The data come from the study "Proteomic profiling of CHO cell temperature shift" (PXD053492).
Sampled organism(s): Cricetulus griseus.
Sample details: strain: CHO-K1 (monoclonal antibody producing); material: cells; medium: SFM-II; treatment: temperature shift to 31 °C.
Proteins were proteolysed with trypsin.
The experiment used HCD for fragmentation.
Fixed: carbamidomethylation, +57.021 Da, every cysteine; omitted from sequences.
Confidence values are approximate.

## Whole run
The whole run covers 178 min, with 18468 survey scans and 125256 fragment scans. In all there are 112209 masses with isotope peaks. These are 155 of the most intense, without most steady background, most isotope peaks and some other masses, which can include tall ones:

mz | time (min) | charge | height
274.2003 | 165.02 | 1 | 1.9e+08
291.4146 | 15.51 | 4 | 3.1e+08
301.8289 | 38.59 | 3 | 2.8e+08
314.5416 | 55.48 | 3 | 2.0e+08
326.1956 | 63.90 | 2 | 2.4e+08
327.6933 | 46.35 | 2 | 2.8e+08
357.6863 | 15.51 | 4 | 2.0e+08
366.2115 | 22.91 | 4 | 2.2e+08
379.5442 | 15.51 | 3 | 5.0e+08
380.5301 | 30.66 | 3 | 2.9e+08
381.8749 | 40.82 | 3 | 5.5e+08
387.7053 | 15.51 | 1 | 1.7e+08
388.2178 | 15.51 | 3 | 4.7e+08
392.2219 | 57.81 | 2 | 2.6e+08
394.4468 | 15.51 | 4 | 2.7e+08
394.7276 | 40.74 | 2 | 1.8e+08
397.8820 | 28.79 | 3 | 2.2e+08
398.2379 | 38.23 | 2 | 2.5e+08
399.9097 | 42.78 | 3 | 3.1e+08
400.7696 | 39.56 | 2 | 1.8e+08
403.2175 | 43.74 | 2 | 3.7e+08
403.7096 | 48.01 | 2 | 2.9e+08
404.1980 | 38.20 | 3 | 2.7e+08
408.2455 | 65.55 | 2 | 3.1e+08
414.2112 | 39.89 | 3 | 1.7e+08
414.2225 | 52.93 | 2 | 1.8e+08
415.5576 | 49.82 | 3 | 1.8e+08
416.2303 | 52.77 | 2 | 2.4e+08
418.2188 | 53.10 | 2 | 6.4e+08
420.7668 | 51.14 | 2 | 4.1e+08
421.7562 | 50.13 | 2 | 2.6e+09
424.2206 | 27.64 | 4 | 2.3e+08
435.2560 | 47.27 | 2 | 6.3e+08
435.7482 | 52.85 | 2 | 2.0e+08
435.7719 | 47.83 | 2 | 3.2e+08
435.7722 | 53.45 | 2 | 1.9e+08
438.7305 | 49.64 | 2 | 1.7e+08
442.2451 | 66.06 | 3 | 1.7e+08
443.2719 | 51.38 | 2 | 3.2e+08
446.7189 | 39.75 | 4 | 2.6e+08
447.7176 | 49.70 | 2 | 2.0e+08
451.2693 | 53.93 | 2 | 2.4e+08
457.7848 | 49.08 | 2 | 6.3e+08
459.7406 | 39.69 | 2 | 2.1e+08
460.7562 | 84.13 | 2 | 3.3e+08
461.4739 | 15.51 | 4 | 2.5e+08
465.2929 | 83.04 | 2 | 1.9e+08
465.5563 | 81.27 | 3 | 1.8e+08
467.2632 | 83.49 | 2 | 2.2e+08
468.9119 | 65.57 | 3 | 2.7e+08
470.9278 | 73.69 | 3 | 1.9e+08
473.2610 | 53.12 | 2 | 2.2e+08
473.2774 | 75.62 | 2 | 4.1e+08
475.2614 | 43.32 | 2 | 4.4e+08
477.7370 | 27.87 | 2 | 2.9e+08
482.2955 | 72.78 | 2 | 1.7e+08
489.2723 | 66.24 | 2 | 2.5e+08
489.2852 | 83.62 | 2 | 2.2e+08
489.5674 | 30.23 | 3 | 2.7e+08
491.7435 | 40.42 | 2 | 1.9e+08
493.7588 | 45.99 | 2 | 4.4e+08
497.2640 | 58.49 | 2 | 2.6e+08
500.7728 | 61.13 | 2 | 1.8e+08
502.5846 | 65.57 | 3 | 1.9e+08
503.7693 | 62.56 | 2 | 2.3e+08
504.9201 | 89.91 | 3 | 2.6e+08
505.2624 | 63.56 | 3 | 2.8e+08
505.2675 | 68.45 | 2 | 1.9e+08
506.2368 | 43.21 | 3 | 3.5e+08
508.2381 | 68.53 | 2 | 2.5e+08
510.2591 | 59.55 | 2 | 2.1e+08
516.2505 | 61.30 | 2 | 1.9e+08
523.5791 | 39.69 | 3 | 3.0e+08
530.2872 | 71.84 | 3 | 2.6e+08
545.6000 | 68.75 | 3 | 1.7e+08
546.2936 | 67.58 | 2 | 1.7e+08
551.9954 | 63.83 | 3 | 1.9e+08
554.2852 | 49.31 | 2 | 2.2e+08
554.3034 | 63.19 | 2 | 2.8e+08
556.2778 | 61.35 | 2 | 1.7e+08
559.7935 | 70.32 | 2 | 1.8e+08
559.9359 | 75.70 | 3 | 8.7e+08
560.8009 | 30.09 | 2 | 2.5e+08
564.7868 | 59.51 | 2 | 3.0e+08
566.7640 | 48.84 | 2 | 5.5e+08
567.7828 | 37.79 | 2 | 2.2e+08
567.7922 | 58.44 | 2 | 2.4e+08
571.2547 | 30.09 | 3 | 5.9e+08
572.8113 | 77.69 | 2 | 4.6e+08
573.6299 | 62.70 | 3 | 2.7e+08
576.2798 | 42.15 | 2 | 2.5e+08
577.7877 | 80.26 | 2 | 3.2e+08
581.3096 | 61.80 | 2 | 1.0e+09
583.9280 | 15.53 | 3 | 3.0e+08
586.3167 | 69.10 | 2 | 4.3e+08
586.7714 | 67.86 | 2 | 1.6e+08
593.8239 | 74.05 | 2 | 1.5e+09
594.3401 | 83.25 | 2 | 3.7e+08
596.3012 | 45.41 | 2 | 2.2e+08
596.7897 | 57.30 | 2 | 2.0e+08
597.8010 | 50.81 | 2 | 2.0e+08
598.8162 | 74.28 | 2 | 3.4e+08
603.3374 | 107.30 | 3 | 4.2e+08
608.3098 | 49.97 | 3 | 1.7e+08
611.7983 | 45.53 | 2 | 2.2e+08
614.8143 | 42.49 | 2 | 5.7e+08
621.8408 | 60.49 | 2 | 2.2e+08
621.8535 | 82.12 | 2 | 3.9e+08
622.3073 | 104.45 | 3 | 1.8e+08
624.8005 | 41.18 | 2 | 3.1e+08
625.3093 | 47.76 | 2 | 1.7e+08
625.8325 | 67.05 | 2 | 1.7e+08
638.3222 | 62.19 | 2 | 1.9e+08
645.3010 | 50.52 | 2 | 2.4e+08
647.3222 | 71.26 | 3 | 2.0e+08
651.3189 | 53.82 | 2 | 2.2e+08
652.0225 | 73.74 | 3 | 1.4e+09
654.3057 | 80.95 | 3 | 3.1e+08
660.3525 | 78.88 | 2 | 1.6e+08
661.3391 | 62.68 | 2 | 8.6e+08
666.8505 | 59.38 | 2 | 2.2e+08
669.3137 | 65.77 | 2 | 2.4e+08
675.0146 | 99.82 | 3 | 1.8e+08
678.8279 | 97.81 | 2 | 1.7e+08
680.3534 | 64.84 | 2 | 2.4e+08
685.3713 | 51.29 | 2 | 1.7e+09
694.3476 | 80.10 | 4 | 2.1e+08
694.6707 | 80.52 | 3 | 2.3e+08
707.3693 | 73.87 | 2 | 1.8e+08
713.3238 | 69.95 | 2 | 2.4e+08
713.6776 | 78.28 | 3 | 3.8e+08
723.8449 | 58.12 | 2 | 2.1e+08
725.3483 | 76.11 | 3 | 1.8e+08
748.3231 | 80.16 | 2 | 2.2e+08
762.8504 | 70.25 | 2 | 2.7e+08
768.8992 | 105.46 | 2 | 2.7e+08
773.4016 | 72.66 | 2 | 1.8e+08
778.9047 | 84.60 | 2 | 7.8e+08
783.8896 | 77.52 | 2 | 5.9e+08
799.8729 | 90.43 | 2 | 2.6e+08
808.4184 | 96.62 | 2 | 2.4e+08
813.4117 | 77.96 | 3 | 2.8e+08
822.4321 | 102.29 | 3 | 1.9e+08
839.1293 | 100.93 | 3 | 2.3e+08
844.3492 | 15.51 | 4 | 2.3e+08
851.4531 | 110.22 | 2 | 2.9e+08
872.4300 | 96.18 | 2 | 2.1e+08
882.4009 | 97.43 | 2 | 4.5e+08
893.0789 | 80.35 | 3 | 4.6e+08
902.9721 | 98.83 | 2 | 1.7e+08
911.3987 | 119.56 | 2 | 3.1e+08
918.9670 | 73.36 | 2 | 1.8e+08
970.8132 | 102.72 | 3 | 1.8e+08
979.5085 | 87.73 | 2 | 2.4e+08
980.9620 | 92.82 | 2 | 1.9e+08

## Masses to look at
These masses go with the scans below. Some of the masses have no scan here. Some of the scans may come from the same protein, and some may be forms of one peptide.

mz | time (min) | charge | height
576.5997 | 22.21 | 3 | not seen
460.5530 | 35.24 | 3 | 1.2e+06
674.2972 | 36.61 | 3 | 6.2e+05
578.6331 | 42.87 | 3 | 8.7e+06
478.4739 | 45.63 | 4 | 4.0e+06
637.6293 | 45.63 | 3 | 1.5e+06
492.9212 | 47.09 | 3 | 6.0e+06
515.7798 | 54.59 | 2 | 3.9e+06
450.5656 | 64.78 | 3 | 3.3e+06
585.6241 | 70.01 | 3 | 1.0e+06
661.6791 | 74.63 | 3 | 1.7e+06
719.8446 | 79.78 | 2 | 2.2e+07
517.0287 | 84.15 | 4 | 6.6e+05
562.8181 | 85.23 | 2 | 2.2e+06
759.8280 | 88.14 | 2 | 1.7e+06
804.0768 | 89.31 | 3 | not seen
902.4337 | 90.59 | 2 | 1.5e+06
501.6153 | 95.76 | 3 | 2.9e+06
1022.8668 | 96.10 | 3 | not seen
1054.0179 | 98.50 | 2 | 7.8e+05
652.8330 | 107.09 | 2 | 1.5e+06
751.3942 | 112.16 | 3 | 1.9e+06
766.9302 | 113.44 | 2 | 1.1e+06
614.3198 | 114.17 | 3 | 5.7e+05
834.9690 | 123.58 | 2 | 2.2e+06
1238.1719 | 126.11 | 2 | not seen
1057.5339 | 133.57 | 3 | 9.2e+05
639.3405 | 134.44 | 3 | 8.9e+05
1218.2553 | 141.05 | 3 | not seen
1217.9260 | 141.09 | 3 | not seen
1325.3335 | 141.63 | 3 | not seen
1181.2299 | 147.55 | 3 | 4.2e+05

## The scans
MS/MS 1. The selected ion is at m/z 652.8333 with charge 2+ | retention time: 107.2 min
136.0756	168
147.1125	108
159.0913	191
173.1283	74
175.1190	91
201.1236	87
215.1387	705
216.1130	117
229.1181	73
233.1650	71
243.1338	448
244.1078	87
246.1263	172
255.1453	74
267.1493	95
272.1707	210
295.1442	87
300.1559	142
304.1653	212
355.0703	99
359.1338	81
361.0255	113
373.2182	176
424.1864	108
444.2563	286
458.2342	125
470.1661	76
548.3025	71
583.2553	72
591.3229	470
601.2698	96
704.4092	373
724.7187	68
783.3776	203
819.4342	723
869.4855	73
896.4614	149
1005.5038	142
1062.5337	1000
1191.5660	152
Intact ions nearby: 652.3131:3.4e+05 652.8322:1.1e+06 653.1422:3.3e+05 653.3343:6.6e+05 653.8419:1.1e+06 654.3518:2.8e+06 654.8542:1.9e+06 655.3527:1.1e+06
Matched peaks: {"175.1190": "y1", "272.1707": "y2", "373.2182": "y3", "444.2563": "y4", "591.3229": "y5", "704.4092": "y6", "819.4342": "y7", "1005.5038": "y8", "1062.5337": "y9", "1191.5660": "y10", "243.1338": "b2", "300.1559": "b3", "255.1453": "y2-NH3", "583.2553": "b5-H2O", "215.1387": "a2", "201.1236": "int(DL-CO)", "216.1130": "int(GW-CO)", "229.1181": "int(DL)", "244.1078": "int(GW)", "359.1338": "int(GWD)", "159.0913": "imm(W)"}
Peptide call: LEGWDLFATPR
ID confidence: 0.99
From: NADH dehydrogenase [ubiquinone] 1 alpha subcomplex subunit 11 (A0A8C2MZV8)
Likely also present: VIHDNFGIVEGLM(ox)TTVHAITATQK/4 at m/z 653.59, with y1 147.1125, y5 548.3025, b7 783.3776, y8 869.4855, b8 896.4614

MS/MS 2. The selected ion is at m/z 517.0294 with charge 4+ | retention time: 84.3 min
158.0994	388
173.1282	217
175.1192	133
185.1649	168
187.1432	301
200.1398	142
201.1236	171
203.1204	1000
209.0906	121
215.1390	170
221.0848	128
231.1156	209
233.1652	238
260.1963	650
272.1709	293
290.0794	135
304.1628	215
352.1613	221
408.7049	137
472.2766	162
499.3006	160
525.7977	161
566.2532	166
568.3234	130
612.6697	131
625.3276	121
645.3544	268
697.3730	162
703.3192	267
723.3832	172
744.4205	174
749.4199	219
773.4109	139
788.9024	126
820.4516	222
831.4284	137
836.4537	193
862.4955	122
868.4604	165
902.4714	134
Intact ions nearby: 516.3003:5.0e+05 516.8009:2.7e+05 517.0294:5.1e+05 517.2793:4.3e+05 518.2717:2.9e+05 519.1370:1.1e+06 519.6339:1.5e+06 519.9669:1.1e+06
Matched peaks: {"260.1963": "y2", "472.2766": "y4", "723.3832": "y6", "836.4537": "y7", "525.7977": "y9++", "868.4604": "y15++", "645.3544": "y17+++", "231.1156": "b2", "788.9024": "b14-NH3++", "203.1204": "a2"}
Peptide call: MVVAKEELDTLLNHPDIK
ID confidence: 0.90
From: ADP-ribosylation factor-like protein 6 (Arl6, A0A8C2QMN6)

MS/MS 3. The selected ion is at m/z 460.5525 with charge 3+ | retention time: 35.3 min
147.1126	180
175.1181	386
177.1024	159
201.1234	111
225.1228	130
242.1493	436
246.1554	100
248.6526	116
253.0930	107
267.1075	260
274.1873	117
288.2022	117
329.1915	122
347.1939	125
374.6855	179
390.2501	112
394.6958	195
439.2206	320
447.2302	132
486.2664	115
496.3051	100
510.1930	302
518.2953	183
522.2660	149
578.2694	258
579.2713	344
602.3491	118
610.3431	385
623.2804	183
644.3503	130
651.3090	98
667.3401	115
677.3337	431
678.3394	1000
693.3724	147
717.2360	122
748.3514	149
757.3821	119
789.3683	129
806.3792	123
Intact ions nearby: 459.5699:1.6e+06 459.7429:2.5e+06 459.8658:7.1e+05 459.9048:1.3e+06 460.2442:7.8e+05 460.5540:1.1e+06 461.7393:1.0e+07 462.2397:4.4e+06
Matched peaks: {"175.1181": "y1", "288.2022": "y2", "496.3051": "y4", "248.6526": "y4++", "610.3431": "y6", "757.3821": "y7", "267.1075": "b2", "510.1930": "b5", "623.2804": "b6", "693.3724": "y7-CH4SO", "439.2206": "parent-CH4SO+++"}
Peptide call: HEAGDIM(ox)GGHAIR
ID confidence: 0.99
From: Cathepsin B (Ctsb, G3H0L9)

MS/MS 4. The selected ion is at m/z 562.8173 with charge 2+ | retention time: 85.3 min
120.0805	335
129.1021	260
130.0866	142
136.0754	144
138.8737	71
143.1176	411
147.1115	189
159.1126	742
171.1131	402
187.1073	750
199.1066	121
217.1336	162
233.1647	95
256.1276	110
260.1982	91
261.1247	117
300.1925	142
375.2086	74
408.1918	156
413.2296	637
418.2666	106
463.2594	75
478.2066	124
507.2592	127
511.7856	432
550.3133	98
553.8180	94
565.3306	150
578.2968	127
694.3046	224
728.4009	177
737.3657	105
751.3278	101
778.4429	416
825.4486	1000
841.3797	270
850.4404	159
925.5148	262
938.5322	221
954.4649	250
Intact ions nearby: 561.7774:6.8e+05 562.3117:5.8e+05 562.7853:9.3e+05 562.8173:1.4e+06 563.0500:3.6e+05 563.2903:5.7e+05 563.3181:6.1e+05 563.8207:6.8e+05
Matched peaks: {"147.1115": "y1", "418.2666": "y4", "565.3306": "y5", "728.4009": "y6", "825.4486": "y7", "413.2296": "y7++", "938.5322": "y8", "187.1073": "b2", "300.1925": "b3", "129.1021": "y1-H2O", "130.0866": "y1-NH3", "159.1126": "a2", "553.8180": "parent-H2O++", "143.1176": "int(VA-CO)", "171.1131": "int(VA)", "261.1247": "int(PY)", "408.1918": "int(PYF)", "507.2592": "int(PYFV)", "578.2968": "int(PYFVA)", "120.0805": "imm(F)", "136.0754": "imm(Y)"}
Peptide call: SVLPYFVATK
ID confidence: 0.99
From: Very-long-chain 3-oxoacyl-CoA reductase (Hsd17b12, G3HWX8)

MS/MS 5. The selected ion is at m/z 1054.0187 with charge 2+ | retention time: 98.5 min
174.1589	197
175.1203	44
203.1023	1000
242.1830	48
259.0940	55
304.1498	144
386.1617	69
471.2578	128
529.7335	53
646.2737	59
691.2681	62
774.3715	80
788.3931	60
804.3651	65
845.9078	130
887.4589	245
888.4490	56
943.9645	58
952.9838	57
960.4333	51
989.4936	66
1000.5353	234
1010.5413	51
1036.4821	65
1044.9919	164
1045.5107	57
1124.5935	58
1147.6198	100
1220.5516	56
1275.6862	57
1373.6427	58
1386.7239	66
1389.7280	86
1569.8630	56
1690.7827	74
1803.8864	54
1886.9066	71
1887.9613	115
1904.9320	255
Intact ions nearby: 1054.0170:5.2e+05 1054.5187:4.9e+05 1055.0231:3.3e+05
Matched peaks: {"203.1023": "y2", "304.1498": "y3", "960.4333": "y9", "242.1830": "b2", "471.2578": "b4", "788.3931": "b7", "887.4589": "b8", "1000.5353": "b9", "1147.6198": "b10", "1275.6862": "b11", "1389.7280": "b12", "1690.7827": "b15", "845.9078": "b15++", "1803.8864": "b16", "1904.9320": "b17", "952.9838": "b17++", "1886.9066": "b17-H2O", "943.9645": "b17-H2O++", "1045.5107": "parent-NH3++"}
Peptide call: IKNDPYGVIFQNGEDLTPS
ID confidence: 0.99
From: Ras and Rab interactor 2 isoform X1 (Rin2, A0A9J7G8E0)

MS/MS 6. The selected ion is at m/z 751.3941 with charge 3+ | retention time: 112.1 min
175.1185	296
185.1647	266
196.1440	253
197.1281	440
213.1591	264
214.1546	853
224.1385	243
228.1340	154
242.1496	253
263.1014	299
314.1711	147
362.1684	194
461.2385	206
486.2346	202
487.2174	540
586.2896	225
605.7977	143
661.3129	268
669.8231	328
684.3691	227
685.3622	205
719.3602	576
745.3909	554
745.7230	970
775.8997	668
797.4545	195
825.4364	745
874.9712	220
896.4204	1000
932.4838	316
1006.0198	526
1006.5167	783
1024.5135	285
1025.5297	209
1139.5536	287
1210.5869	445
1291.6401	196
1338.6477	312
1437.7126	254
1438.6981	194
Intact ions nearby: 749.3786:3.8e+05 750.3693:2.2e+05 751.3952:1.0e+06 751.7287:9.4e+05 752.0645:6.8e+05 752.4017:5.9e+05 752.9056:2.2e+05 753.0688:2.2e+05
Matched peaks: {"175.1185": "y1", "896.4204": "y7", "1024.5135": "y8", "1139.5536": "y9", "1210.5869": "y10", "605.7977": "y10++", "1338.6477": "y11", "669.8231": "y11++", "1437.7126": "y12", "719.3602": "y12++", "775.8997": "y13++", "825.4364": "y14++", "874.9712": "y15++", "932.4838": "y16++", "1006.0198": "y17++", "242.1496": "b2", "1006.5167": "y8-H2O", "661.3129": "y11-NH3++", "224.1385": "b2-H2O", "486.2346": "b4-H2O", "487.2174": "b4-NH3", "586.2896": "b5-NH3", "684.3691": "b6-H2O", "685.3622": "b6-NH3", "797.4545": "b7-H2O", "214.1546": "a2", "745.3909": "parent-H2O+++", "745.7230": "parent-NH3+++", "185.1647": "int(VI-CO)", "213.1591": "int(VI)", "228.1340": "int(VQ)", "263.1014": "int(FD)", "314.1711": "int(DVV)", "362.1684": "int(FDV)", "461.2385": "int(FDVV)"}
Peptide call: QLFDVVIVQADKPNFFTDR
ID confidence: 0.99
From: 5'-nucleotidase domain containing 2 (Nt5dc2, A0A8C2QP27)

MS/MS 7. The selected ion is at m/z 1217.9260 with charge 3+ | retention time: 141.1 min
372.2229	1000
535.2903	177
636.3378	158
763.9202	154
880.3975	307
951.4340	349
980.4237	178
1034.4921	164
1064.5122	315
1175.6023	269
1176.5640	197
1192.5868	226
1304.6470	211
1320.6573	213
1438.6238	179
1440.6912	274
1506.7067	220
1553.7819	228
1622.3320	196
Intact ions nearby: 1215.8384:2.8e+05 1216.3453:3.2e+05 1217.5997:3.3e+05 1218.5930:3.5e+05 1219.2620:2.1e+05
Matched peaks: {"372.2229": "y3", "535.2903": "y4", "636.3378": "y5", "880.3975": "y7", "951.4340": "y8", "1064.5122": "y9", "1192.5868": "y10", "1320.6573": "y11", "1506.7067": "y12", "1440.6912": "b12", "1553.7819": "b13"}
Peptide call: FKVEAPEEYSLFLFVDETWQQLAEDTYPQK as its M+1 isotope
ID confidence: 0.90
From: Ras and Rab interactor 2 isoform X1 (Rin2, A0A9J7G8E0)

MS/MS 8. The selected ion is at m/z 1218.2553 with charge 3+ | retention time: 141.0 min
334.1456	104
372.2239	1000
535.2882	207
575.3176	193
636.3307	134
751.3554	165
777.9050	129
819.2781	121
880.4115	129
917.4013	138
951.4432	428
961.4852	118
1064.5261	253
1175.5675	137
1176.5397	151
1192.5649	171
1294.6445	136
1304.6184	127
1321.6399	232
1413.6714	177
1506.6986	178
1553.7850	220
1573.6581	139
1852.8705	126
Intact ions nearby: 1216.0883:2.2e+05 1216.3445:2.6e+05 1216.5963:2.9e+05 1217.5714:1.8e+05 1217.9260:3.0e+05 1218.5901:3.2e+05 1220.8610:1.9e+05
Matched peaks: {"372.2239": "y3", "535.2882": "y4", "636.3307": "y5", "751.3554": "y6", "880.4115": "y7", "951.4432": "y8", "1064.5261": "y9", "1192.5649": "y10", "1506.6986": "y12", "575.3176": "b5", "1553.7850": "b13", "1175.5675": "y10-NH3", "917.4013": "y15-H2O++"}
Peptide call: FKVEAPEEYSLFLFVDETWQQLAEDTYPQK as its M+2 isotope
ID confidence: 0.85
From: Ras and Rab interactor 2 isoform X1 (Rin2, A0A9J7G8E0)

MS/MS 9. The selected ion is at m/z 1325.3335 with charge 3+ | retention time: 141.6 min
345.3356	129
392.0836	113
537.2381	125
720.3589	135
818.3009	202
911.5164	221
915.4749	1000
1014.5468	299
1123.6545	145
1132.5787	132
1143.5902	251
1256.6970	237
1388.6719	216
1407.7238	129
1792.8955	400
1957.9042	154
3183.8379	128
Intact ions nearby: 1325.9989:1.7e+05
Matched peaks: {"915.4749": "y8", "1014.5468": "y9", "1143.5902": "y10", "1792.8955": "y15", "911.5164": "b10", "1123.6545": "b12"}
Peptide call: TGLAGLEIGVLVNNVGMSYEYPEYFLEVPDLDNTIK as its M+1 isotope
ID confidence: 0.55
From: Very-long-chain 3-oxoacyl-CoA reductase (Hsd17b12, G3HWX8), if the peptide is right

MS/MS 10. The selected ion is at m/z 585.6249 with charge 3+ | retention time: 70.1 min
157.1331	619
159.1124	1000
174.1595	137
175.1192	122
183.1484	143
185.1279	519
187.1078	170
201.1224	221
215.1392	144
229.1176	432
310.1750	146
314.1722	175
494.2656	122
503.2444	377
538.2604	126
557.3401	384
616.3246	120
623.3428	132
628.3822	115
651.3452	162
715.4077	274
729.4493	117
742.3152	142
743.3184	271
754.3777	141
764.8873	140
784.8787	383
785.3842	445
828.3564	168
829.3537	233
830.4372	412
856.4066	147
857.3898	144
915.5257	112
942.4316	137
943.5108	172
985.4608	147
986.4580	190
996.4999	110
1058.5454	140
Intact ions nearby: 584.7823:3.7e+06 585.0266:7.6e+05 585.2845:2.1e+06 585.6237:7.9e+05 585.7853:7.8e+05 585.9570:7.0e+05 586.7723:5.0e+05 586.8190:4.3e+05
Matched peaks: {"310.1750": "y2", "623.3428": "y5", "754.3777": "y6", "996.4999": "y8", "784.8787": "y13++", "187.1078": "b2", "159.1124": "a2", "314.1722": "int(AEI)", "785.3842": "y13++ isotope"}
Peptide call: SVSNNEKEIMAEIYK
ID confidence: 0.85
From: Cathepsin B (Ctsb, G3H0L9)

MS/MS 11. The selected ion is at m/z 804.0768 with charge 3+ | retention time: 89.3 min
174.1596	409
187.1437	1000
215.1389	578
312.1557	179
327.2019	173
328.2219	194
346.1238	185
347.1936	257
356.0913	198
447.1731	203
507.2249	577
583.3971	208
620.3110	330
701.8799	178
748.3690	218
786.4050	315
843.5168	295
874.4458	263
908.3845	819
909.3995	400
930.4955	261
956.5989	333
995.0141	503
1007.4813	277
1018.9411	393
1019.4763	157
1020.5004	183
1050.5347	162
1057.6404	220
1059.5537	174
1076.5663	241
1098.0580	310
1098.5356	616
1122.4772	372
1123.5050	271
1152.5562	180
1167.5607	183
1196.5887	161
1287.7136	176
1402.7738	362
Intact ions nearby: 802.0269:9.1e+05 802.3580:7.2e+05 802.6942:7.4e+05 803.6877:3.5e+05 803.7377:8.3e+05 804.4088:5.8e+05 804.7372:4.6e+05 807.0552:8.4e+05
Matched peaks: {"347.1936": "y3", "507.2249": "y4", "620.3110": "y5", "748.3690": "y6", "908.3845": "y7", "1007.4813": "y8", "1122.4772": "y9", "1098.0580": "y18++", "215.1389": "b2", "328.2219": "b3", "583.3971": "b5", "843.5168": "b7", "956.5989": "b8", "1057.6404": "b9", "1287.7136": "b11", "1402.7738": "b12", "701.8799": "b12++", "187.1437": "a2", "346.1238": "int(TED)", "447.1731": "int(TTED)"}
Peptide call: TLLVRPYITTEDVCQLCAEK as its M+1 isotope
ID confidence: 0.99
From: Ras and Rab interactor 2 isoform X1 (Rin2, A0A9J7G8E0)

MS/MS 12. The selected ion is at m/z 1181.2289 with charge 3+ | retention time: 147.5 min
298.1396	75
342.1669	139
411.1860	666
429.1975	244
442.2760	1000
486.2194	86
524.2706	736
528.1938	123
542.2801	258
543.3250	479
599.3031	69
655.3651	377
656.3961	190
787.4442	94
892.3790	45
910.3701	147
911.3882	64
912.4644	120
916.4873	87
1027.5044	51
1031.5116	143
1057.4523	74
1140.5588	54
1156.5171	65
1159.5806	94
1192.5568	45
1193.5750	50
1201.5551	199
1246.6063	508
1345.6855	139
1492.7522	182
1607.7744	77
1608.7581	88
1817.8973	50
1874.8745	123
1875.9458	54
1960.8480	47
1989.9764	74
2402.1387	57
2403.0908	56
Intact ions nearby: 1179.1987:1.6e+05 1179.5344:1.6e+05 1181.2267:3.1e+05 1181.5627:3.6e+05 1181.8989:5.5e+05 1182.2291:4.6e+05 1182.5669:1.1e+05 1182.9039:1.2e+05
Matched peaks: {"442.2760": "y4", "543.3250": "y5", "656.3961": "y6", "787.4442": "y7", "916.4873": "y8", "1031.5116": "y9", "1159.5806": "y10", "1246.6063": "y11", "1345.6855": "y12", "1492.7522": "y13", "1607.7744": "y14", "1817.8973": "y16", "1989.9764": "y18", "2402.1387": "y22", "1201.5551": "y22++", "342.1669": "b3", "429.1975": "b4", "542.2801": "b5", "655.3651": "b6", "912.4644": "b8", "1027.5044": "b9", "1140.5588": "b10", "1192.5568": "y22-H2O++", "411.1860": "b4-H2O", "524.2706": "b5-H2O", "486.2194": "int(LQED)", "528.1938": "int(PEDAD)"}
Peptide call: (ac)-ADLSLLQEDLPEDADGPLDFVSQDEMLTPLGR
ID confidence: 0.99
From: Serine/threonine-protein phosphatase 4 regulatory subunit 1 (A0A8C2LFM3)

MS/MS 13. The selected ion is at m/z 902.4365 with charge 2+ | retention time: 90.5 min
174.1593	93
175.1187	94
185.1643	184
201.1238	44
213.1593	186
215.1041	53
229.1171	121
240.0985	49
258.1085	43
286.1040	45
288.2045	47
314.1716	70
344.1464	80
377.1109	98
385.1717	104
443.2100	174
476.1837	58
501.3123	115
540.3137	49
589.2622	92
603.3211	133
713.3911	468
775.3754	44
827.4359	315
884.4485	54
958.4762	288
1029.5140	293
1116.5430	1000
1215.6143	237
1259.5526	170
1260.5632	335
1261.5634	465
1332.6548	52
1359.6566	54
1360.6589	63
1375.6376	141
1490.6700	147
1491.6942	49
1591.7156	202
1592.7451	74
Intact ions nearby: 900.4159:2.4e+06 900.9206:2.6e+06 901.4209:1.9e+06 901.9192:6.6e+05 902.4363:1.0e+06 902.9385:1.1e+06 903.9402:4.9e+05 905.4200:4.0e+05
Matched peaks: {"175.1187": "y1", "288.2045": "y2", "501.3123": "y4", "713.3911": "y6", "827.4359": "y7", "958.4762": "y8", "1029.5140": "y9", "1116.5430": "y10", "1215.6143": "y11", "1375.6376": "y12", "1490.6700": "y13", "1591.7156": "y14", "213.1593": "b2", "589.2622": "b5", "185.1643": "a2", "201.1238": "int(VT)", "377.1109": "int(TDC)", "476.1837": "int(VTDC)"}
Peptide call: LVTDCVSAMNPDNVLR
ID confidence: 0.99
From: 3'(2'),5'-bisphosphate nucleotidase 1 (Bpnt1, A0A3L7HIE2)

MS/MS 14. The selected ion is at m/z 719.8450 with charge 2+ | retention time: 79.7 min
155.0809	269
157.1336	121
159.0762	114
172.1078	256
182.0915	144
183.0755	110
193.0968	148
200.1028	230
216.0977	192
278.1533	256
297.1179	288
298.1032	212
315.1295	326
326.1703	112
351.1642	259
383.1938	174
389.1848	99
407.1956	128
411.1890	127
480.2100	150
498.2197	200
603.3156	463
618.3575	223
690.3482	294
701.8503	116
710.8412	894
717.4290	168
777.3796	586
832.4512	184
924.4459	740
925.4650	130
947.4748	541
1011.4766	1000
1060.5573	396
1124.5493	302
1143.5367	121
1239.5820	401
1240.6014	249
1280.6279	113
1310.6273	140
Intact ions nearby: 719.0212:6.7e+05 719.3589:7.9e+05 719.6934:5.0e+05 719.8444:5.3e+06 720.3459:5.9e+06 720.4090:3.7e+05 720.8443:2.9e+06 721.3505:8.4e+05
Matched peaks: {"278.1533": "y2", "407.1956": "y3", "603.3156": "y5", "690.3482": "y6", "777.3796": "y7", "924.4459": "y8", "1011.4766": "y9", "1239.5820": "y11", "1310.6273": "y12", "200.1028": "b2", "315.1295": "b3", "389.1848": "y3-H2O", "182.0915": "b2-H2O", "183.0755": "b2-NH3", "297.1179": "b3-H2O", "298.1032": "b3-NH3", "411.1890": "b4-NH3", "498.2197": "b5-NH3", "1143.5367": "b11-H2O", "172.1078": "a2", "710.8412": "parent-H2O++", "326.1703": "int(PVE)"}
Peptide call: QADLSFSSPVEMK
ID confidence: 0.99
From: Heterogeneous nuclear ribonucleoprotein C (Hnrnpc, A0A061IJX8)

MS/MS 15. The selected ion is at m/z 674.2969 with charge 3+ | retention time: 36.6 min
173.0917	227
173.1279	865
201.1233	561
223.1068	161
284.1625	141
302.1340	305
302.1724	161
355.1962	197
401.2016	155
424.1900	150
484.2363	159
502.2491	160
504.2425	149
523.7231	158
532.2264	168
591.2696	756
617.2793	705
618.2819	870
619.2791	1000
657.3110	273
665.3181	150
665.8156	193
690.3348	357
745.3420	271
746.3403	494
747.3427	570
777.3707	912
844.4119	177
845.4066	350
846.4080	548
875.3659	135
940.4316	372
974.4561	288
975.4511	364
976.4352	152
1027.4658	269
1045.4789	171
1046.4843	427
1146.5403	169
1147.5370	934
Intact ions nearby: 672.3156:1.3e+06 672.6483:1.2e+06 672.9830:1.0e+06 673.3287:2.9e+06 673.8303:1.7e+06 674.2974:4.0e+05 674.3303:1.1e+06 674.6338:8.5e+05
Matched peaks: {"504.2425": "y4", "591.2696": "y5", "690.3348": "y6", "777.3707": "y7", "940.4316": "y8", "1027.4658": "y9", "875.3659": "b7-H2O", "532.2264": "b9-H2O++"}
Peptide call: EDKHYGYTSYSVSNNEK
ID confidence: 0.90
From: Cathepsin B (Ctsb, G3H0L9)

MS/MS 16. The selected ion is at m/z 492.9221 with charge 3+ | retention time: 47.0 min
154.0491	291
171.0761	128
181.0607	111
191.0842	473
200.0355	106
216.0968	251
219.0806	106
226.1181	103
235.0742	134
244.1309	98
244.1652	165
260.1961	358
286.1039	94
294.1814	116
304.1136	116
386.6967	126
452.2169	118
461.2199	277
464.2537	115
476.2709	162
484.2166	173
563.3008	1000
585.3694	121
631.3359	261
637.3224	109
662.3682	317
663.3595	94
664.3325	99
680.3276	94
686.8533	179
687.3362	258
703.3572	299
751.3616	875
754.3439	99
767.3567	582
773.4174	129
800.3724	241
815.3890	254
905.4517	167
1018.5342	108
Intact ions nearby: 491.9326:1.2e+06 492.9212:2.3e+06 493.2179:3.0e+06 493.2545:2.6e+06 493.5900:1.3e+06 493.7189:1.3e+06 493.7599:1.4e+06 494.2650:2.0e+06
Matched peaks: {"260.1961": "y2", "476.2709": "y4", "563.3008": "y5", "662.3682": "y6", "905.4517": "y8", "1018.5342": "y9", "631.3359": "y11++", "216.0968": "b2", "687.3362": "b6", "815.3890": "b7", "686.8533": "y12-NH3++", "286.1039": "int(SSE-H2O)", "304.1136": "int(SSE)"}
Peptide call: SQDKLDQVSSEIK
ID confidence: 0.99
From: Very-long-chain 3-oxoacyl-CoA reductase (Hsd17b12, G3HWX8)

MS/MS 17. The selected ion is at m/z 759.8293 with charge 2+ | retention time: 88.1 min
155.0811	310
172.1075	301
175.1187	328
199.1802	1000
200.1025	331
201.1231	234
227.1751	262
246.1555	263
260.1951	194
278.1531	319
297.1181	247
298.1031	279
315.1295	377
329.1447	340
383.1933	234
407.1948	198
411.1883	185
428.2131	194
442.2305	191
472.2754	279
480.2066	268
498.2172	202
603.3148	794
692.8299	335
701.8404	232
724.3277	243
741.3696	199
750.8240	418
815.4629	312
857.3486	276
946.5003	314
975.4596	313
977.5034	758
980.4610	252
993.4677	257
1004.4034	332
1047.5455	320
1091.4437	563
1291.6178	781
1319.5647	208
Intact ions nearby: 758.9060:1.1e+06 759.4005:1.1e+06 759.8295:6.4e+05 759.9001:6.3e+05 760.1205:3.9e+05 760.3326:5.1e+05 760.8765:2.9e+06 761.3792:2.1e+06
Compared with scan 14, this peptide measures about 79.97 Da heavier. Shared peaks include that scan's b2, b3, y2, y3 and y5. Moved by the same mass: that scan's y7 to 857.3486, y8 to 1004.4034, y9 to 1091.4437, y11 to 1319.5647.
Matched peaks: {"278.1531": "y2", "407.1948": "y3", "603.3148": "y5", "857.3486": "y7", "1004.4034": "y8", "1091.4437": "y9", "1319.5647": "y11", "200.1025": "b2", "315.1295": "b3", "428.2131": "b4", "993.4677": "y9-H3PO4", "297.1181": "b3-H2O", "298.1031": "b3-NH3", "411.1883": "b4-NH3", "498.2172": "b5-NH3", "172.1075": "a2", "750.8240": "parent-H2O++", "201.1231": "int(LS)"}
Peptide call: QADLSFSS(ph)PVEMK
ID confidence: 0.80
Close rivals: QADLSFS(ph)SPVEMK (confidence 0.20)
Positional isomers that this scan does not fully resolve.
From: Heterogeneous nuclear ribonucleoprotein C (Hnrnpc, A0A061IJX8)

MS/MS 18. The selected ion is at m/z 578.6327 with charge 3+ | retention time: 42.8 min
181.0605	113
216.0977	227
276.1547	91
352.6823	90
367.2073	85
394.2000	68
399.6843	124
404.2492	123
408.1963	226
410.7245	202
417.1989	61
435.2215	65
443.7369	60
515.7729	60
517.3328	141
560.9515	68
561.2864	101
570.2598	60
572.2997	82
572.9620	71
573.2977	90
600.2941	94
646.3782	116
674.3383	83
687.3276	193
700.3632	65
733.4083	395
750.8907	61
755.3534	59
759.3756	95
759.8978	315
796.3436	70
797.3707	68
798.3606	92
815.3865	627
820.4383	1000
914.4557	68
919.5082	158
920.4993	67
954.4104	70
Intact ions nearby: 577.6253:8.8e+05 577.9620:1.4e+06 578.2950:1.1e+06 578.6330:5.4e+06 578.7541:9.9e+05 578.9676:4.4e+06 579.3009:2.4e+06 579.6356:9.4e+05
Compared with scan 16, the neutral mass is about 257.13 Da heavier. Shared peaks include scan 16's b2, b6 and b7. Moved by the same mass, divided by the ion's charge: scan 16's y2 to 517.3328 (y4 here), y4 to 733.4083 (y6 here), y5 to 820.4383 (y7 here), y6 to 919.5082 (y8 here), y11++ to 759.8978 (y13++ here).
Matched peaks: {"276.1547": "y2", "404.2492": "y3", "517.3328": "y4", "646.3782": "y5", "733.4083": "y6", "367.2073": "y6++", "820.4383": "y7", "410.7245": "y7++", "919.5082": "y8", "759.8978": "y13++", "216.0977": "b2", "572.2997": "b5", "687.3276": "b6", "815.3865": "b7", "408.1963": "b7++", "914.4557": "b8", "515.7729": "y9-NH3++", "750.8907": "y13-H2O++", "797.3707": "b7-H2O", "798.3606": "b7-NH3", "399.6843": "b7-NH3++", "572.9620": "parent-NH3+++", "417.1989": "int(SSEI)", "573.2977": "parent-NH3+++ isotope"}
Peptide call: SQDKLDQVSSEIKEK
ID confidence: 0.99
From: Very-long-chain 3-oxoacyl-CoA reductase (Hsd17b12, G3HWX8)

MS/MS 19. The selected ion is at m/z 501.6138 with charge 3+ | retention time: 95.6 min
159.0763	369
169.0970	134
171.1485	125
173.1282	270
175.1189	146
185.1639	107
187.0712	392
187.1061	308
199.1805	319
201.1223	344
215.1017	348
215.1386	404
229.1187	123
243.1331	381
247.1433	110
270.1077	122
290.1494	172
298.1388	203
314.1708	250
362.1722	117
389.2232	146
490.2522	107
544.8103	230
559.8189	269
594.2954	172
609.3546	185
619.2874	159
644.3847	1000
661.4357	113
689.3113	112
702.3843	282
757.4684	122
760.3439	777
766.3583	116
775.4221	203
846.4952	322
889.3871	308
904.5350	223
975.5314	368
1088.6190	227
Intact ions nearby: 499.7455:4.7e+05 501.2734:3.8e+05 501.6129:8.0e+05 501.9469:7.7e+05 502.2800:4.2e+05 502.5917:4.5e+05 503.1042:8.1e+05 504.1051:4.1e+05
Matched peaks: {"846.4952": "y7", "975.5314": "y8", "1088.6190": "y9", "544.8103": "y9++", "702.3843": "y12++", "215.1017": "b2", "187.1061": "a2"}
Peptide call: VDSLLESLEKIEK
ID confidence: 0.90
From: Heterogeneous nuclear ribonucleoprotein C (Hnrnpc, A0A061IJX8)

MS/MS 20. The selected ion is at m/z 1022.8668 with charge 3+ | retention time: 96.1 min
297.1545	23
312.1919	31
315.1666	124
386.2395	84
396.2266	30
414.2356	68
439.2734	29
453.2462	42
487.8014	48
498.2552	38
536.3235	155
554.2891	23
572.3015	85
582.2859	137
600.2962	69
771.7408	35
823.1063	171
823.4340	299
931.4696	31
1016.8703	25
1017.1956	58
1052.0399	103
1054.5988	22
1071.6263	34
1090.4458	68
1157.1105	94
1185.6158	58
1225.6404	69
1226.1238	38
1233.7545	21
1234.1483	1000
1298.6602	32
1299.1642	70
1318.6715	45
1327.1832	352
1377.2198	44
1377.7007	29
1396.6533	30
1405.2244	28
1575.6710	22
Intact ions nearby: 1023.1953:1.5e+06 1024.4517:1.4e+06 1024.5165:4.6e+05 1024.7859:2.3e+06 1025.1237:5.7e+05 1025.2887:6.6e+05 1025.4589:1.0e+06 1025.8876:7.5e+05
Matched peaks: {"439.2734": "y8++", "487.8014": "y9++", "1071.6263": "y10", "536.3235": "y10++", "1052.0399": "y22++", "1157.1105": "y24++", "1185.6158": "y25++", "1234.1483": "y26++", "1298.6602": "y27++", "1327.1832": "y28++", "1405.2244": "y30++", "315.1666": "b4", "414.2356": "b5", "600.2962": "b7", "1054.5988": "y10-NH3", "1225.6404": "y26-NH3++", "1318.6715": "y28-NH3++", "297.1545": "b4-H2O", "396.2266": "b5-H2O", "453.2462": "b6-H2O", "582.2859": "b7-H2O", "386.2395": "a5", "572.3015": "a7", "1016.8703": "parent-H2O+++", "1017.1956": "parent-NH3+++", "1299.1642": "y27++ isotope"}
Peptide call: SGLGVGEPGPLGGSGAGESQMGLPPPPAALRPR
ID confidence: 0.90
From: Prostaglandin E2 receptor EP1 subtype (H671_3g9861, A0A061I954)

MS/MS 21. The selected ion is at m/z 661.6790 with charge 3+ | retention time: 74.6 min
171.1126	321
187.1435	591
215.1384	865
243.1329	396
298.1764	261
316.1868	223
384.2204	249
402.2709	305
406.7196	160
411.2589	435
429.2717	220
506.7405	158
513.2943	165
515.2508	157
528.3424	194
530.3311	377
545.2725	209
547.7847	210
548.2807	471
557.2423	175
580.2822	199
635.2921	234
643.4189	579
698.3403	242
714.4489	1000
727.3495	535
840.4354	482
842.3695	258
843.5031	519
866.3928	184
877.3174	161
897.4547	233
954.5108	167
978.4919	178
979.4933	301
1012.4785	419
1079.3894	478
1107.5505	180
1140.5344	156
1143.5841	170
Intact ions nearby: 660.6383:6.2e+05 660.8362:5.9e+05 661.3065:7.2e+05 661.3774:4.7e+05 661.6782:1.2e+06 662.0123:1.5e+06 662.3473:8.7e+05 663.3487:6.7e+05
Matched peaks: {"402.2709": "y4", "530.3311": "y5", "643.4189": "y6", "714.4489": "y7", "843.5031": "y8", "1143.5841": "y11", "171.1126": "b2", "580.2822": "b6", "727.3495": "b7", "840.4354": "b8", "897.4547": "b9", "1012.4785": "b10", "506.7405": "b10++", "1140.5344": "b11", "635.2921": "b12++", "513.2943": "y5-NH3", "954.5108": "y9-NH3", "384.2204": "int(AIQA)"}
Peptide call: AVGSHQFLGDQEAIQAAIK
ID confidence: 0.99
From: Phosphoglycerate mutase (Bpgm, G3IE24)

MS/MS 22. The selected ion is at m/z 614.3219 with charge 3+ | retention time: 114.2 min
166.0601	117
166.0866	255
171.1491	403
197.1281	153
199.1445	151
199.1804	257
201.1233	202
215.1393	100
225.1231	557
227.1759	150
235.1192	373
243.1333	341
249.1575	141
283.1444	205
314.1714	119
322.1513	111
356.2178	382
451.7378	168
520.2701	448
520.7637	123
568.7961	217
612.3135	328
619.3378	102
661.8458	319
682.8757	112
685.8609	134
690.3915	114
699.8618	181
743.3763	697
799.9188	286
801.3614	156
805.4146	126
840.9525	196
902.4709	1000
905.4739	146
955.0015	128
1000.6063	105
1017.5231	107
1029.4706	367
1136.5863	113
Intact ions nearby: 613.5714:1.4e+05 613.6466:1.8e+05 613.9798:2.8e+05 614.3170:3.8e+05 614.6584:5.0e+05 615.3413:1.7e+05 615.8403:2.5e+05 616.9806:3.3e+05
Matched peaks: {"690.3915": "y6", "805.4146": "y7", "902.4709": "y8", "451.7378": "y8++", "520.2701": "y9++", "1136.5863": "y10", "568.7961": "y10++", "612.3135": "y11++", "661.8458": "y12++", "743.3763": "y13++", "799.9188": "y14++", "243.1333": "b2", "356.2178": "b3", "225.1231": "b2-H2O", "215.1393": "a2", "199.1804": "int(IL-CO)", "201.1233": "int(SL)", "227.1759": "int(IL)", "235.1192": "int(PH)", "322.1513": "int(SPH)"}
Peptide call: (ac)-SILYVSPHPDAFPSLR
ID confidence: 0.99
From: Valine--tRNA ligase (Vars1, A0A8C2LJF8)

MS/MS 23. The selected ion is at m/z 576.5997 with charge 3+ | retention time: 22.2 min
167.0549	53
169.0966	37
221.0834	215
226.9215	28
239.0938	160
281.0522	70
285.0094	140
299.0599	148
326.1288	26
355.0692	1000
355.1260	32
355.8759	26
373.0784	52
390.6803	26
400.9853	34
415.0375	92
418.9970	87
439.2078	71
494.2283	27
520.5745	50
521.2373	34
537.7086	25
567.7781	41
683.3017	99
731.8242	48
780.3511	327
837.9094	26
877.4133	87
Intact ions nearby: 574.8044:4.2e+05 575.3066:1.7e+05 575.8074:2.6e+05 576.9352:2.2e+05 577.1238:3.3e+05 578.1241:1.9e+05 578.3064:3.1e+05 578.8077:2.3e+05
Matched peaks: {"683.3017": "y6", "780.3511": "y7", "390.6803": "y7++", "877.4133": "y8", "439.2078": "y8++", "731.8242": "y14++", "169.0966": "b2"}
Peptide call: APPPGSESQPPPCHGGR
ID confidence: 0.90
From: Ras and Rab interactor 2 isoform X1 (Rin2, A0A9J7G8E0)

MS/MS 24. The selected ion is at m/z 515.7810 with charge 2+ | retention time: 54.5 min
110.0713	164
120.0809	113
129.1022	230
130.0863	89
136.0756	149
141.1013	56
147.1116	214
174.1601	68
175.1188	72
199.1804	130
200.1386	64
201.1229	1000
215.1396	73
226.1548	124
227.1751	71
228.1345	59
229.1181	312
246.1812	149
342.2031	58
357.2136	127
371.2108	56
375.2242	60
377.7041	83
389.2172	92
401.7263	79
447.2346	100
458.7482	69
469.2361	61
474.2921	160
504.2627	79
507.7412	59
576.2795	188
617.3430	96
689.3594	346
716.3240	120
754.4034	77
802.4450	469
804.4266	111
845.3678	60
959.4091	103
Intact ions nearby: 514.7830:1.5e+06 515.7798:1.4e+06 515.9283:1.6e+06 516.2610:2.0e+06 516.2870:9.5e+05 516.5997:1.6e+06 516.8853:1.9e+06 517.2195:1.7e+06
Matched peaks: {"147.1116": "y1", "447.2346": "y3", "576.2795": "y4", "689.3594": "y5", "802.4450": "y6", "401.7263": "y6++", "229.1181": "b2", "342.2031": "b3", "129.1022": "y1-H2O", "130.0863": "y1-NH3", "201.1229": "a2", "199.1804": "int(IL-CO)", "227.1751": "int(IL)", "110.0713": "imm(H)", "136.0756": "imm(Y)"}
Peptide call: DILIEHYK
ID confidence: 0.99
From: 5'-nucleotidase domain containing 2 (Nt5dc2, A0A8C2QP27)
Likely also present: KPYPDDENLVEVK/3 at m/z 515.93, with b2 226.1548, y2 246.1812, y3 375.2242, b3 389.2172, y4 474.2921, b6 716.3240, b7 845.3678, b8 959.4091

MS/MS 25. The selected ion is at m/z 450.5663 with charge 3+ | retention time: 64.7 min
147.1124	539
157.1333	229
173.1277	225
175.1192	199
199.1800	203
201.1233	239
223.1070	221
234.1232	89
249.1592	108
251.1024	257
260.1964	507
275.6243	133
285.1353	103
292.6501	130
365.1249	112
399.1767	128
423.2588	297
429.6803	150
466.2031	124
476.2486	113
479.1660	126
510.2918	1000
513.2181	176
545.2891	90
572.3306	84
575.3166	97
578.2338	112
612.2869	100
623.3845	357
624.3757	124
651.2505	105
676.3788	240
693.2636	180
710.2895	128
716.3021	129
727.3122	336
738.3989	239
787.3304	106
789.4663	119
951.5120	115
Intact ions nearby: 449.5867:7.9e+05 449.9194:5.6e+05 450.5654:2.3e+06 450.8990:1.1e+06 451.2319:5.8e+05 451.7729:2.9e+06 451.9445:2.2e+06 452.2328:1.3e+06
Matched peaks: {"147.1124": "y1", "260.1964": "y2", "423.2588": "y3", "510.2918": "y4", "738.3989": "y6", "951.5120": "y8", "399.1767": "b3", "513.2181": "b4", "612.2869": "b5", "727.3122": "b6", "710.2895": "b6-NH3", "234.1232": "a2", "173.1277": "int(IS-CO)", "201.1233": "int(IS)", "223.1070": "int(SY-CO)", "251.1024": "int(SY)", "285.1353": "int(FH)", "466.2031": "int(HNVD)"}
Peptide call: NFHNVDISYLK
ID confidence: 0.99
From: Cathepsin B (Ctsb, G3H0L9)

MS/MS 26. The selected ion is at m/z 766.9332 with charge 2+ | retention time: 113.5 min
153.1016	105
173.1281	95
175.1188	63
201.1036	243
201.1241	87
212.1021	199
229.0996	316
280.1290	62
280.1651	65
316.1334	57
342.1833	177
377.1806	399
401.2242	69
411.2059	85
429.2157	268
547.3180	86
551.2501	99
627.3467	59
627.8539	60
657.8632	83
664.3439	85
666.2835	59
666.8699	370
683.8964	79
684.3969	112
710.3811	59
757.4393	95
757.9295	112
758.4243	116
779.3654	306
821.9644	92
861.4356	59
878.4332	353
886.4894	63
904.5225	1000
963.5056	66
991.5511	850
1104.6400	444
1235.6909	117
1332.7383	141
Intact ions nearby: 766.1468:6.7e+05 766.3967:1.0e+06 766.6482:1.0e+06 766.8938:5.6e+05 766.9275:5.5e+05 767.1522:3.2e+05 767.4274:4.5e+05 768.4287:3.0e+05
Matched peaks: {"175.1188": "y1", "547.3180": "y5", "904.5225": "y8", "991.5511": "y9", "1104.6400": "y10", "1235.6909": "y11", "1332.7383": "y12", "666.8699": "y12++", "710.3811": "y13++", "201.1241": "b2", "429.2157": "b4", "657.8632": "y12-H2O++", "280.1651": "b3-H2O", "411.2059": "b4-H2O", "173.1281": "a2", "401.2242": "a4", "757.9295": "parent-H2O++", "758.4243": "parent-NH3++", "201.1036": "int(PM-CO)", "229.0996": "int(PM)", "316.1334": "int(SPM)", "342.1833": "int(PML)"}
Peptide call: ISPMLSPFISSVVR
ID confidence: 0.90
From: BRISC and BRCA1-A complex member 2 (Babam2, A0A8C2N4L5)

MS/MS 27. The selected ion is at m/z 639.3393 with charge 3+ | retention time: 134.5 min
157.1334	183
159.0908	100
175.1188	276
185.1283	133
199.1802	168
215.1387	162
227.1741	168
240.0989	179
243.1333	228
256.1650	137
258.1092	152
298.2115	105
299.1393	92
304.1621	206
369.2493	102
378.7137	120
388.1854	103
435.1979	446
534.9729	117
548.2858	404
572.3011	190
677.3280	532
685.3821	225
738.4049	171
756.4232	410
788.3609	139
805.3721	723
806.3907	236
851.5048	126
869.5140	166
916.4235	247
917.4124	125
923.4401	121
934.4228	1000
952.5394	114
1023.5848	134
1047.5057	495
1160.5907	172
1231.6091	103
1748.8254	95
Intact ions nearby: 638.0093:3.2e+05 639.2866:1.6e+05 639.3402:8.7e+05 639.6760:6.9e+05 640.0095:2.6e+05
Matched peaks: {"175.1188": "y1", "304.1621": "y2", "435.1979": "y3", "548.2858": "y4", "677.3280": "y5", "805.3721": "y6", "934.4228": "y7", "1047.5057": "y8", "1160.5907": "y9", "388.1854": "b4", "572.3011": "b6", "685.3821": "b7", "756.4232": "b8", "869.5140": "b9", "788.3609": "y6-NH3", "916.4235": "y7-H2O", "917.4124": "y7-NH3", "299.1393": "b3-H2O", "738.4049": "b8-H2O", "851.5048": "b9-H2O", "157.1334": "int(AL-CO)", "185.1283": "int(AL)", "199.1802": "int(LL-CO)", "215.1387": "int(LE-CO)", "227.1741": "int(LL)", "240.0989": "int(EQ-H2O)", "243.1333": "int(LE)", "256.1650": "int(AAL)", "258.1092": "int(EQ)", "298.2115": "int(ALL)", "369.2493": "int(AALL)"}
Peptide call: TSQAALLALLEQELMER
ID confidence: 0.99
From: Serine/threonine-protein phosphatase 4 regulatory subunit 1 (A0A8C2LFM3)

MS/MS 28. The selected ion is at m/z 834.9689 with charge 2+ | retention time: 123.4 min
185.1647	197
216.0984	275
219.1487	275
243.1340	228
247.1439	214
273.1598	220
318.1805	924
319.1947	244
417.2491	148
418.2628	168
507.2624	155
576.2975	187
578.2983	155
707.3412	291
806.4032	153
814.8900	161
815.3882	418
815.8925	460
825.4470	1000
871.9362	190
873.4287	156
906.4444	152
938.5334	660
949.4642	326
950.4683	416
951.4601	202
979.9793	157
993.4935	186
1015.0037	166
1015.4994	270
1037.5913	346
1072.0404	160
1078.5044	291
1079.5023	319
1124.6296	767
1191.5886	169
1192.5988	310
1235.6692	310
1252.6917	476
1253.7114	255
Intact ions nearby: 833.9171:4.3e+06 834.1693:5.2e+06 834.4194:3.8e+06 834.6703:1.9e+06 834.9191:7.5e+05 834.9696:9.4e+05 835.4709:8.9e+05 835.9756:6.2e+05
Against scan 4, the neutral mass is about 544.30 Da heavier. Shared peaks include scan 4's y4, y7 and y8.
Matched peaks: {"319.1947": "y3", "418.2628": "y4", "825.4470": "y7", "938.5334": "y8", "1037.5913": "y9", "1124.6296": "y10", "1252.6917": "y11", "318.1805": "b3", "417.2491": "b4", "1235.6692": "y11-NH3", "216.0984": "int(QS)", "219.1487": "int(FV-CO)", "247.1439": "int(FV)", "578.2983": "int(PYFVA)"}
Peptide call: GIFVQSVLPYFVATK
ID confidence: 0.99
From: Very-long-chain 3-oxoacyl-CoA reductase (Hsd17b12, G3HWX8)

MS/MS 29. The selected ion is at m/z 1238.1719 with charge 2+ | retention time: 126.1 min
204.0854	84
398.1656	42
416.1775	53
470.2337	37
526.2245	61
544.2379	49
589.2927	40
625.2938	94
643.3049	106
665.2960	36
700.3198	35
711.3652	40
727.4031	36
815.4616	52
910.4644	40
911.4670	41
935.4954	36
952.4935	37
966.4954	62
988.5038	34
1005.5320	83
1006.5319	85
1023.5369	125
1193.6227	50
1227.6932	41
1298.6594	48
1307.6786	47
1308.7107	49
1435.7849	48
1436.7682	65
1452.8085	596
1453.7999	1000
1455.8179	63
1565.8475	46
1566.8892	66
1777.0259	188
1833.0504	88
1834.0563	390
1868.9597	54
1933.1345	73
Matched peaks: {"815.4616": "y7", "1227.6932": "y11", "1452.8085": "y14", "1833.0504": "y18", "416.1775": "b5", "544.2379": "b6", "643.3049": "b7", "700.3198": "b8", "910.4644": "b10", "1435.7849": "y14-NH3", "398.1656": "b5-H2O", "526.2245": "b6-H2O", "625.2938": "b7-H2O", "1005.5320": "b11-H2O", "911.4670": "b10 isotope", "1006.5319": "b11-H2O isotope", "1453.7999": "y14 isotope"}
Peptide call: GTEGAQVGPLIPGAGEIINVDNIIK
ID confidence: 0.90
From: ATP-binding cassette sub-family D member 3 (Abcd3, A0A8C2MV85)

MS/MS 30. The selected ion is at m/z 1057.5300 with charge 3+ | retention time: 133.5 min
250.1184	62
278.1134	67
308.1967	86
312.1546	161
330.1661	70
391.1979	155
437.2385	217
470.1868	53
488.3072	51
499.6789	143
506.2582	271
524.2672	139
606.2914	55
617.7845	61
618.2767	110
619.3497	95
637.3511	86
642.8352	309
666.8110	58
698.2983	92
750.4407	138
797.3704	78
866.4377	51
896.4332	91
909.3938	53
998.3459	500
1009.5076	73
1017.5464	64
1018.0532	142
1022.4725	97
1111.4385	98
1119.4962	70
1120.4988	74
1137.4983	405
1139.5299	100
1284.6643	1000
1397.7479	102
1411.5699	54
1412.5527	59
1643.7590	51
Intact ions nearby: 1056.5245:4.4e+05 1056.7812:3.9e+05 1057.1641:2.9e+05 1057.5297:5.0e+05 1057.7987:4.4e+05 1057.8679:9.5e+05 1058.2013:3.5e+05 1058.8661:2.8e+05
Matched peaks: {"488.3072": "y4", "1284.6643": "y11", "642.8352": "y11++", "1397.7479": "y12", "1017.5464": "y18++", "278.1134": "b2", "391.1979": "b3", "606.2914": "b5", "909.3938": "b8", "1022.4725": "b9", "1137.4983": "b10", "1119.4962": "b10-H2O", "1643.7590": "b15-NH3", "250.1184": "a2", "308.1967": "int(PPI)", "312.1546": "int(SEL-H2O)", "330.1661": "int(SEL)", "437.2385": "int(PPIE)", "470.1868": "int(PEDQ)", "524.2672": "int(PPIES)", "637.3511": "int(PPIESL)", "698.2983": "int(PEDQID)", "1018.0532": "y18++ isotope", "1120.4988": "b10-H2O isotope"}
Peptide call: NYLSQSSELDPPIESLIPEDQIDVVLEK
ID confidence: 0.90
From: Ras and Rab interactor 2 isoform X1 (Rin2, A0A9J7G8E0)

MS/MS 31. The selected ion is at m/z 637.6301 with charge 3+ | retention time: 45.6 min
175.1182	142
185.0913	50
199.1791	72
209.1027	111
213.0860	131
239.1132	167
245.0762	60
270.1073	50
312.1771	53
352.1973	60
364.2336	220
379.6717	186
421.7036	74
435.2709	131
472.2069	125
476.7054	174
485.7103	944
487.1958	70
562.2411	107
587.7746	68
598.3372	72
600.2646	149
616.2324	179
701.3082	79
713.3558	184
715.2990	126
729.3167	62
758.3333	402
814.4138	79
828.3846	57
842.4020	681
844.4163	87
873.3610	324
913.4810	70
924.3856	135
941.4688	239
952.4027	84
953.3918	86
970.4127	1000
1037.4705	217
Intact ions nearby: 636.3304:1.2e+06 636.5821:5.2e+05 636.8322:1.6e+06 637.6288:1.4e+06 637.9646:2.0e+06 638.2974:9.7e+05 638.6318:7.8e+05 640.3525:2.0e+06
Matched peaks: {"175.1182": "y1", "312.1771": "y2", "472.2069": "y3", "600.2646": "y4", "701.3082": "y5", "758.3333": "y6", "379.6717": "y6++", "873.3610": "y7", "970.4127": "y8", "485.7103": "y8++", "562.2411": "y14+++", "364.2336": "b3", "435.2709": "b4", "598.3372": "b5", "713.3558": "b6", "842.4020": "b7", "421.7036": "b7++", "941.4688": "b8", "952.4027": "y8-H2O", "953.3918": "y8-NH3", "476.7054": "y8-H2O++", "199.1791": "a2", "913.4810": "a8", "185.0913": "int(PD-CO)", "209.1027": "int(HA)", "213.0860": "int(PD)", "245.0762": "int(DE)", "270.1073": "int(PDG)", "487.1958": "int(HAYD)"}
Peptide call: LLHAYDEVPDGTQCHR
ID confidence: 0.99
From: NADH dehydrogenase [ubiquinone] 1 alpha subcomplex subunit 11 (A0A8C2MZV8)

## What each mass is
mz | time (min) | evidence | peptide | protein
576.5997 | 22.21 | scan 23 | APPPGSESQPPPCHGGR | Rin2
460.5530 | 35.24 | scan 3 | HEAGDIM(ox)GGHAIR | Ctsb
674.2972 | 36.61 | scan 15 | EDKHYGYTSYSVSNNEK | Ctsb
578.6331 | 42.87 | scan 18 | SQDKLDQVSSEIKEK | Hsd17b12
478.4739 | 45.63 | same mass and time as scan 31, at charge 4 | LLHAYDEVPDGTQCHR | NADH dehydrogenase [ubiquinone] 1 alpha subcomplex subunit 11 (A0A8C2MZV8)
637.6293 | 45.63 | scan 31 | LLHAYDEVPDGTQCHR | NADH dehydrogenase [ubiquinone] 1 alpha subcomplex subunit 11 (A0A8C2MZV8)
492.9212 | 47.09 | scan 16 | SQDKLDQVSSEIK | Hsd17b12
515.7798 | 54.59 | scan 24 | DILIEHYK | Nt5dc2
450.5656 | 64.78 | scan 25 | NFHNVDISYLK | Ctsb
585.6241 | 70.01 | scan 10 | SVSNNEKEIMAEIYK | Ctsb
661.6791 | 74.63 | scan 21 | AVGSHQFLGDQEAIQAAIK | Bpgm
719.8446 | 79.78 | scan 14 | QADLSFSSPVEMK | Hnrnpc
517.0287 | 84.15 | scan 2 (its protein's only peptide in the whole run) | MVVAKEELDTLLNHPDIK | Arl6 (rests on one peptide)
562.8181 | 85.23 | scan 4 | SVLPYFVATK | Hsd17b12
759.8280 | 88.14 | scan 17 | QADLSFSS(ph)PVEMK (site uncertain) | Hnrnpc
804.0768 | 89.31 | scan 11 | TLLVRPYITTEDVCQLCAEK as its M+1 isotope | Rin2
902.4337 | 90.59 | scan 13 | LVTDCVSAMNPDNVLR | Bpnt1
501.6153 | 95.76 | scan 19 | VDSLLESLEKIEK | Hnrnpc
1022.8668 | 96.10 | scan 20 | SGLGVGEPGPLGGSGAGESQMGLPPPPAALRPR | Prostaglandin E2 receptor EP1 subtype (A0A061I954)
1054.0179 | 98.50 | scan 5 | IKNDPYGVIFQNGEDLTPS | Rin2
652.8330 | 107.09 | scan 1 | LEGWDLFATPR | NADH dehydrogenase [ubiquinone] 1 alpha subcomplex subunit 11 (A0A8C2MZV8)
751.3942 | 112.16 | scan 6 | QLFDVVIVQADKPNFFTDR | Nt5dc2
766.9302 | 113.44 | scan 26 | ISPMLSPFISSVVR | Babam2
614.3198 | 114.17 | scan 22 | (ac)-SILYVSPHPDAFPSLR | Vars1
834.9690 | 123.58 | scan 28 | GIFVQSVLPYFVATK | Hsd17b12
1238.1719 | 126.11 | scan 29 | GTEGAQVGPLIPGAGEIINVDNIIK | Abcd3
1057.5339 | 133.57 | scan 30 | NYLSQSSELDPPIESLIPEDQIDVVLEK | Rin2
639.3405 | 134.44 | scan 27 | TSQAALLALLEQELMER | Serine/threonine-protein phosphatase 4 regulatory subunit 1 (A0A8C2LFM3)
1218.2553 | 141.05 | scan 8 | FKVEAPEEYSLFLFVDETWQQLAEDTYPQK as its M+2 isotope | Rin2
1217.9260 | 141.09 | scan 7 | FKVEAPEEYSLFLFVDETWQQLAEDTYPQK as its M+1 isotope | Rin2
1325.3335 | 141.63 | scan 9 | TGLAGLEIGVLVNNVGMSYEYPEYFLEVPDLDNTIK as its M+1 isotope (uncertain) | Hsd17b12, if the peptide is right
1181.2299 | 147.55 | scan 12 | (ac)-ADLSLLQEDLPEDADGPLDFVSQDEMLTPLGR | Serine/threonine-protein phosphatase 4 regulatory subunit 1 (A0A8C2LFM3)

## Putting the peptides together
- Scans 1 and 31: 2 peptides of NADH dehydrogenase [ubiquinone] 1 alpha subcomplex subunit 11 (A0A8C2MZV8). These scans cover residues 7-22 and 132-142 of its 143 residues.
- Scans 3, 10, 15 and 25: 4 peptides of Cathepsin B (Ctsb, G3H0L9). These scans cover residues 46-56, 221-245 and 269-281 of its 339 residues.
- Scans 4, 16, 18 and 28: 4 peptides of Very-long-chain 3-oxoacyl-CoA reductase (Hsd17b12, G3HWX8). These scans cover residues 83-97 and 224-238 of its 312 residues. Scan 9 may belong here too.
- Scans 5, 7, 8, 11, 23 and 30: 5 peptides of Ras and Rab interactor 2 isoform X1 (Rin2, A0A9J7G8E0). These scans cover residues 417-433, 573-600, 813-862 and 883-901 of its 901 residues.
- Scans 6 and 24: 2 peptides of 5'-nucleotidase domain containing 2 (Nt5dc2, A0A8C2QP27). These scans cover residues 128-135 and 322-340 of its 553 residues.
- Scans 12 and 27: 2 peptides of Serine/threonine-protein phosphatase 4 regulatory subunit 1 (A0A8C2LFM3). These scans cover residues 2-33 and 133-149 of its 928 residues.
- Scans 14, 17 and 19: 2 peptides of Heterogeneous nuclear ribonucleoprotein C (Hnrnpc, A0A061IJX8). These scans cover residues 208-220 and 225-237 of its 314 residues.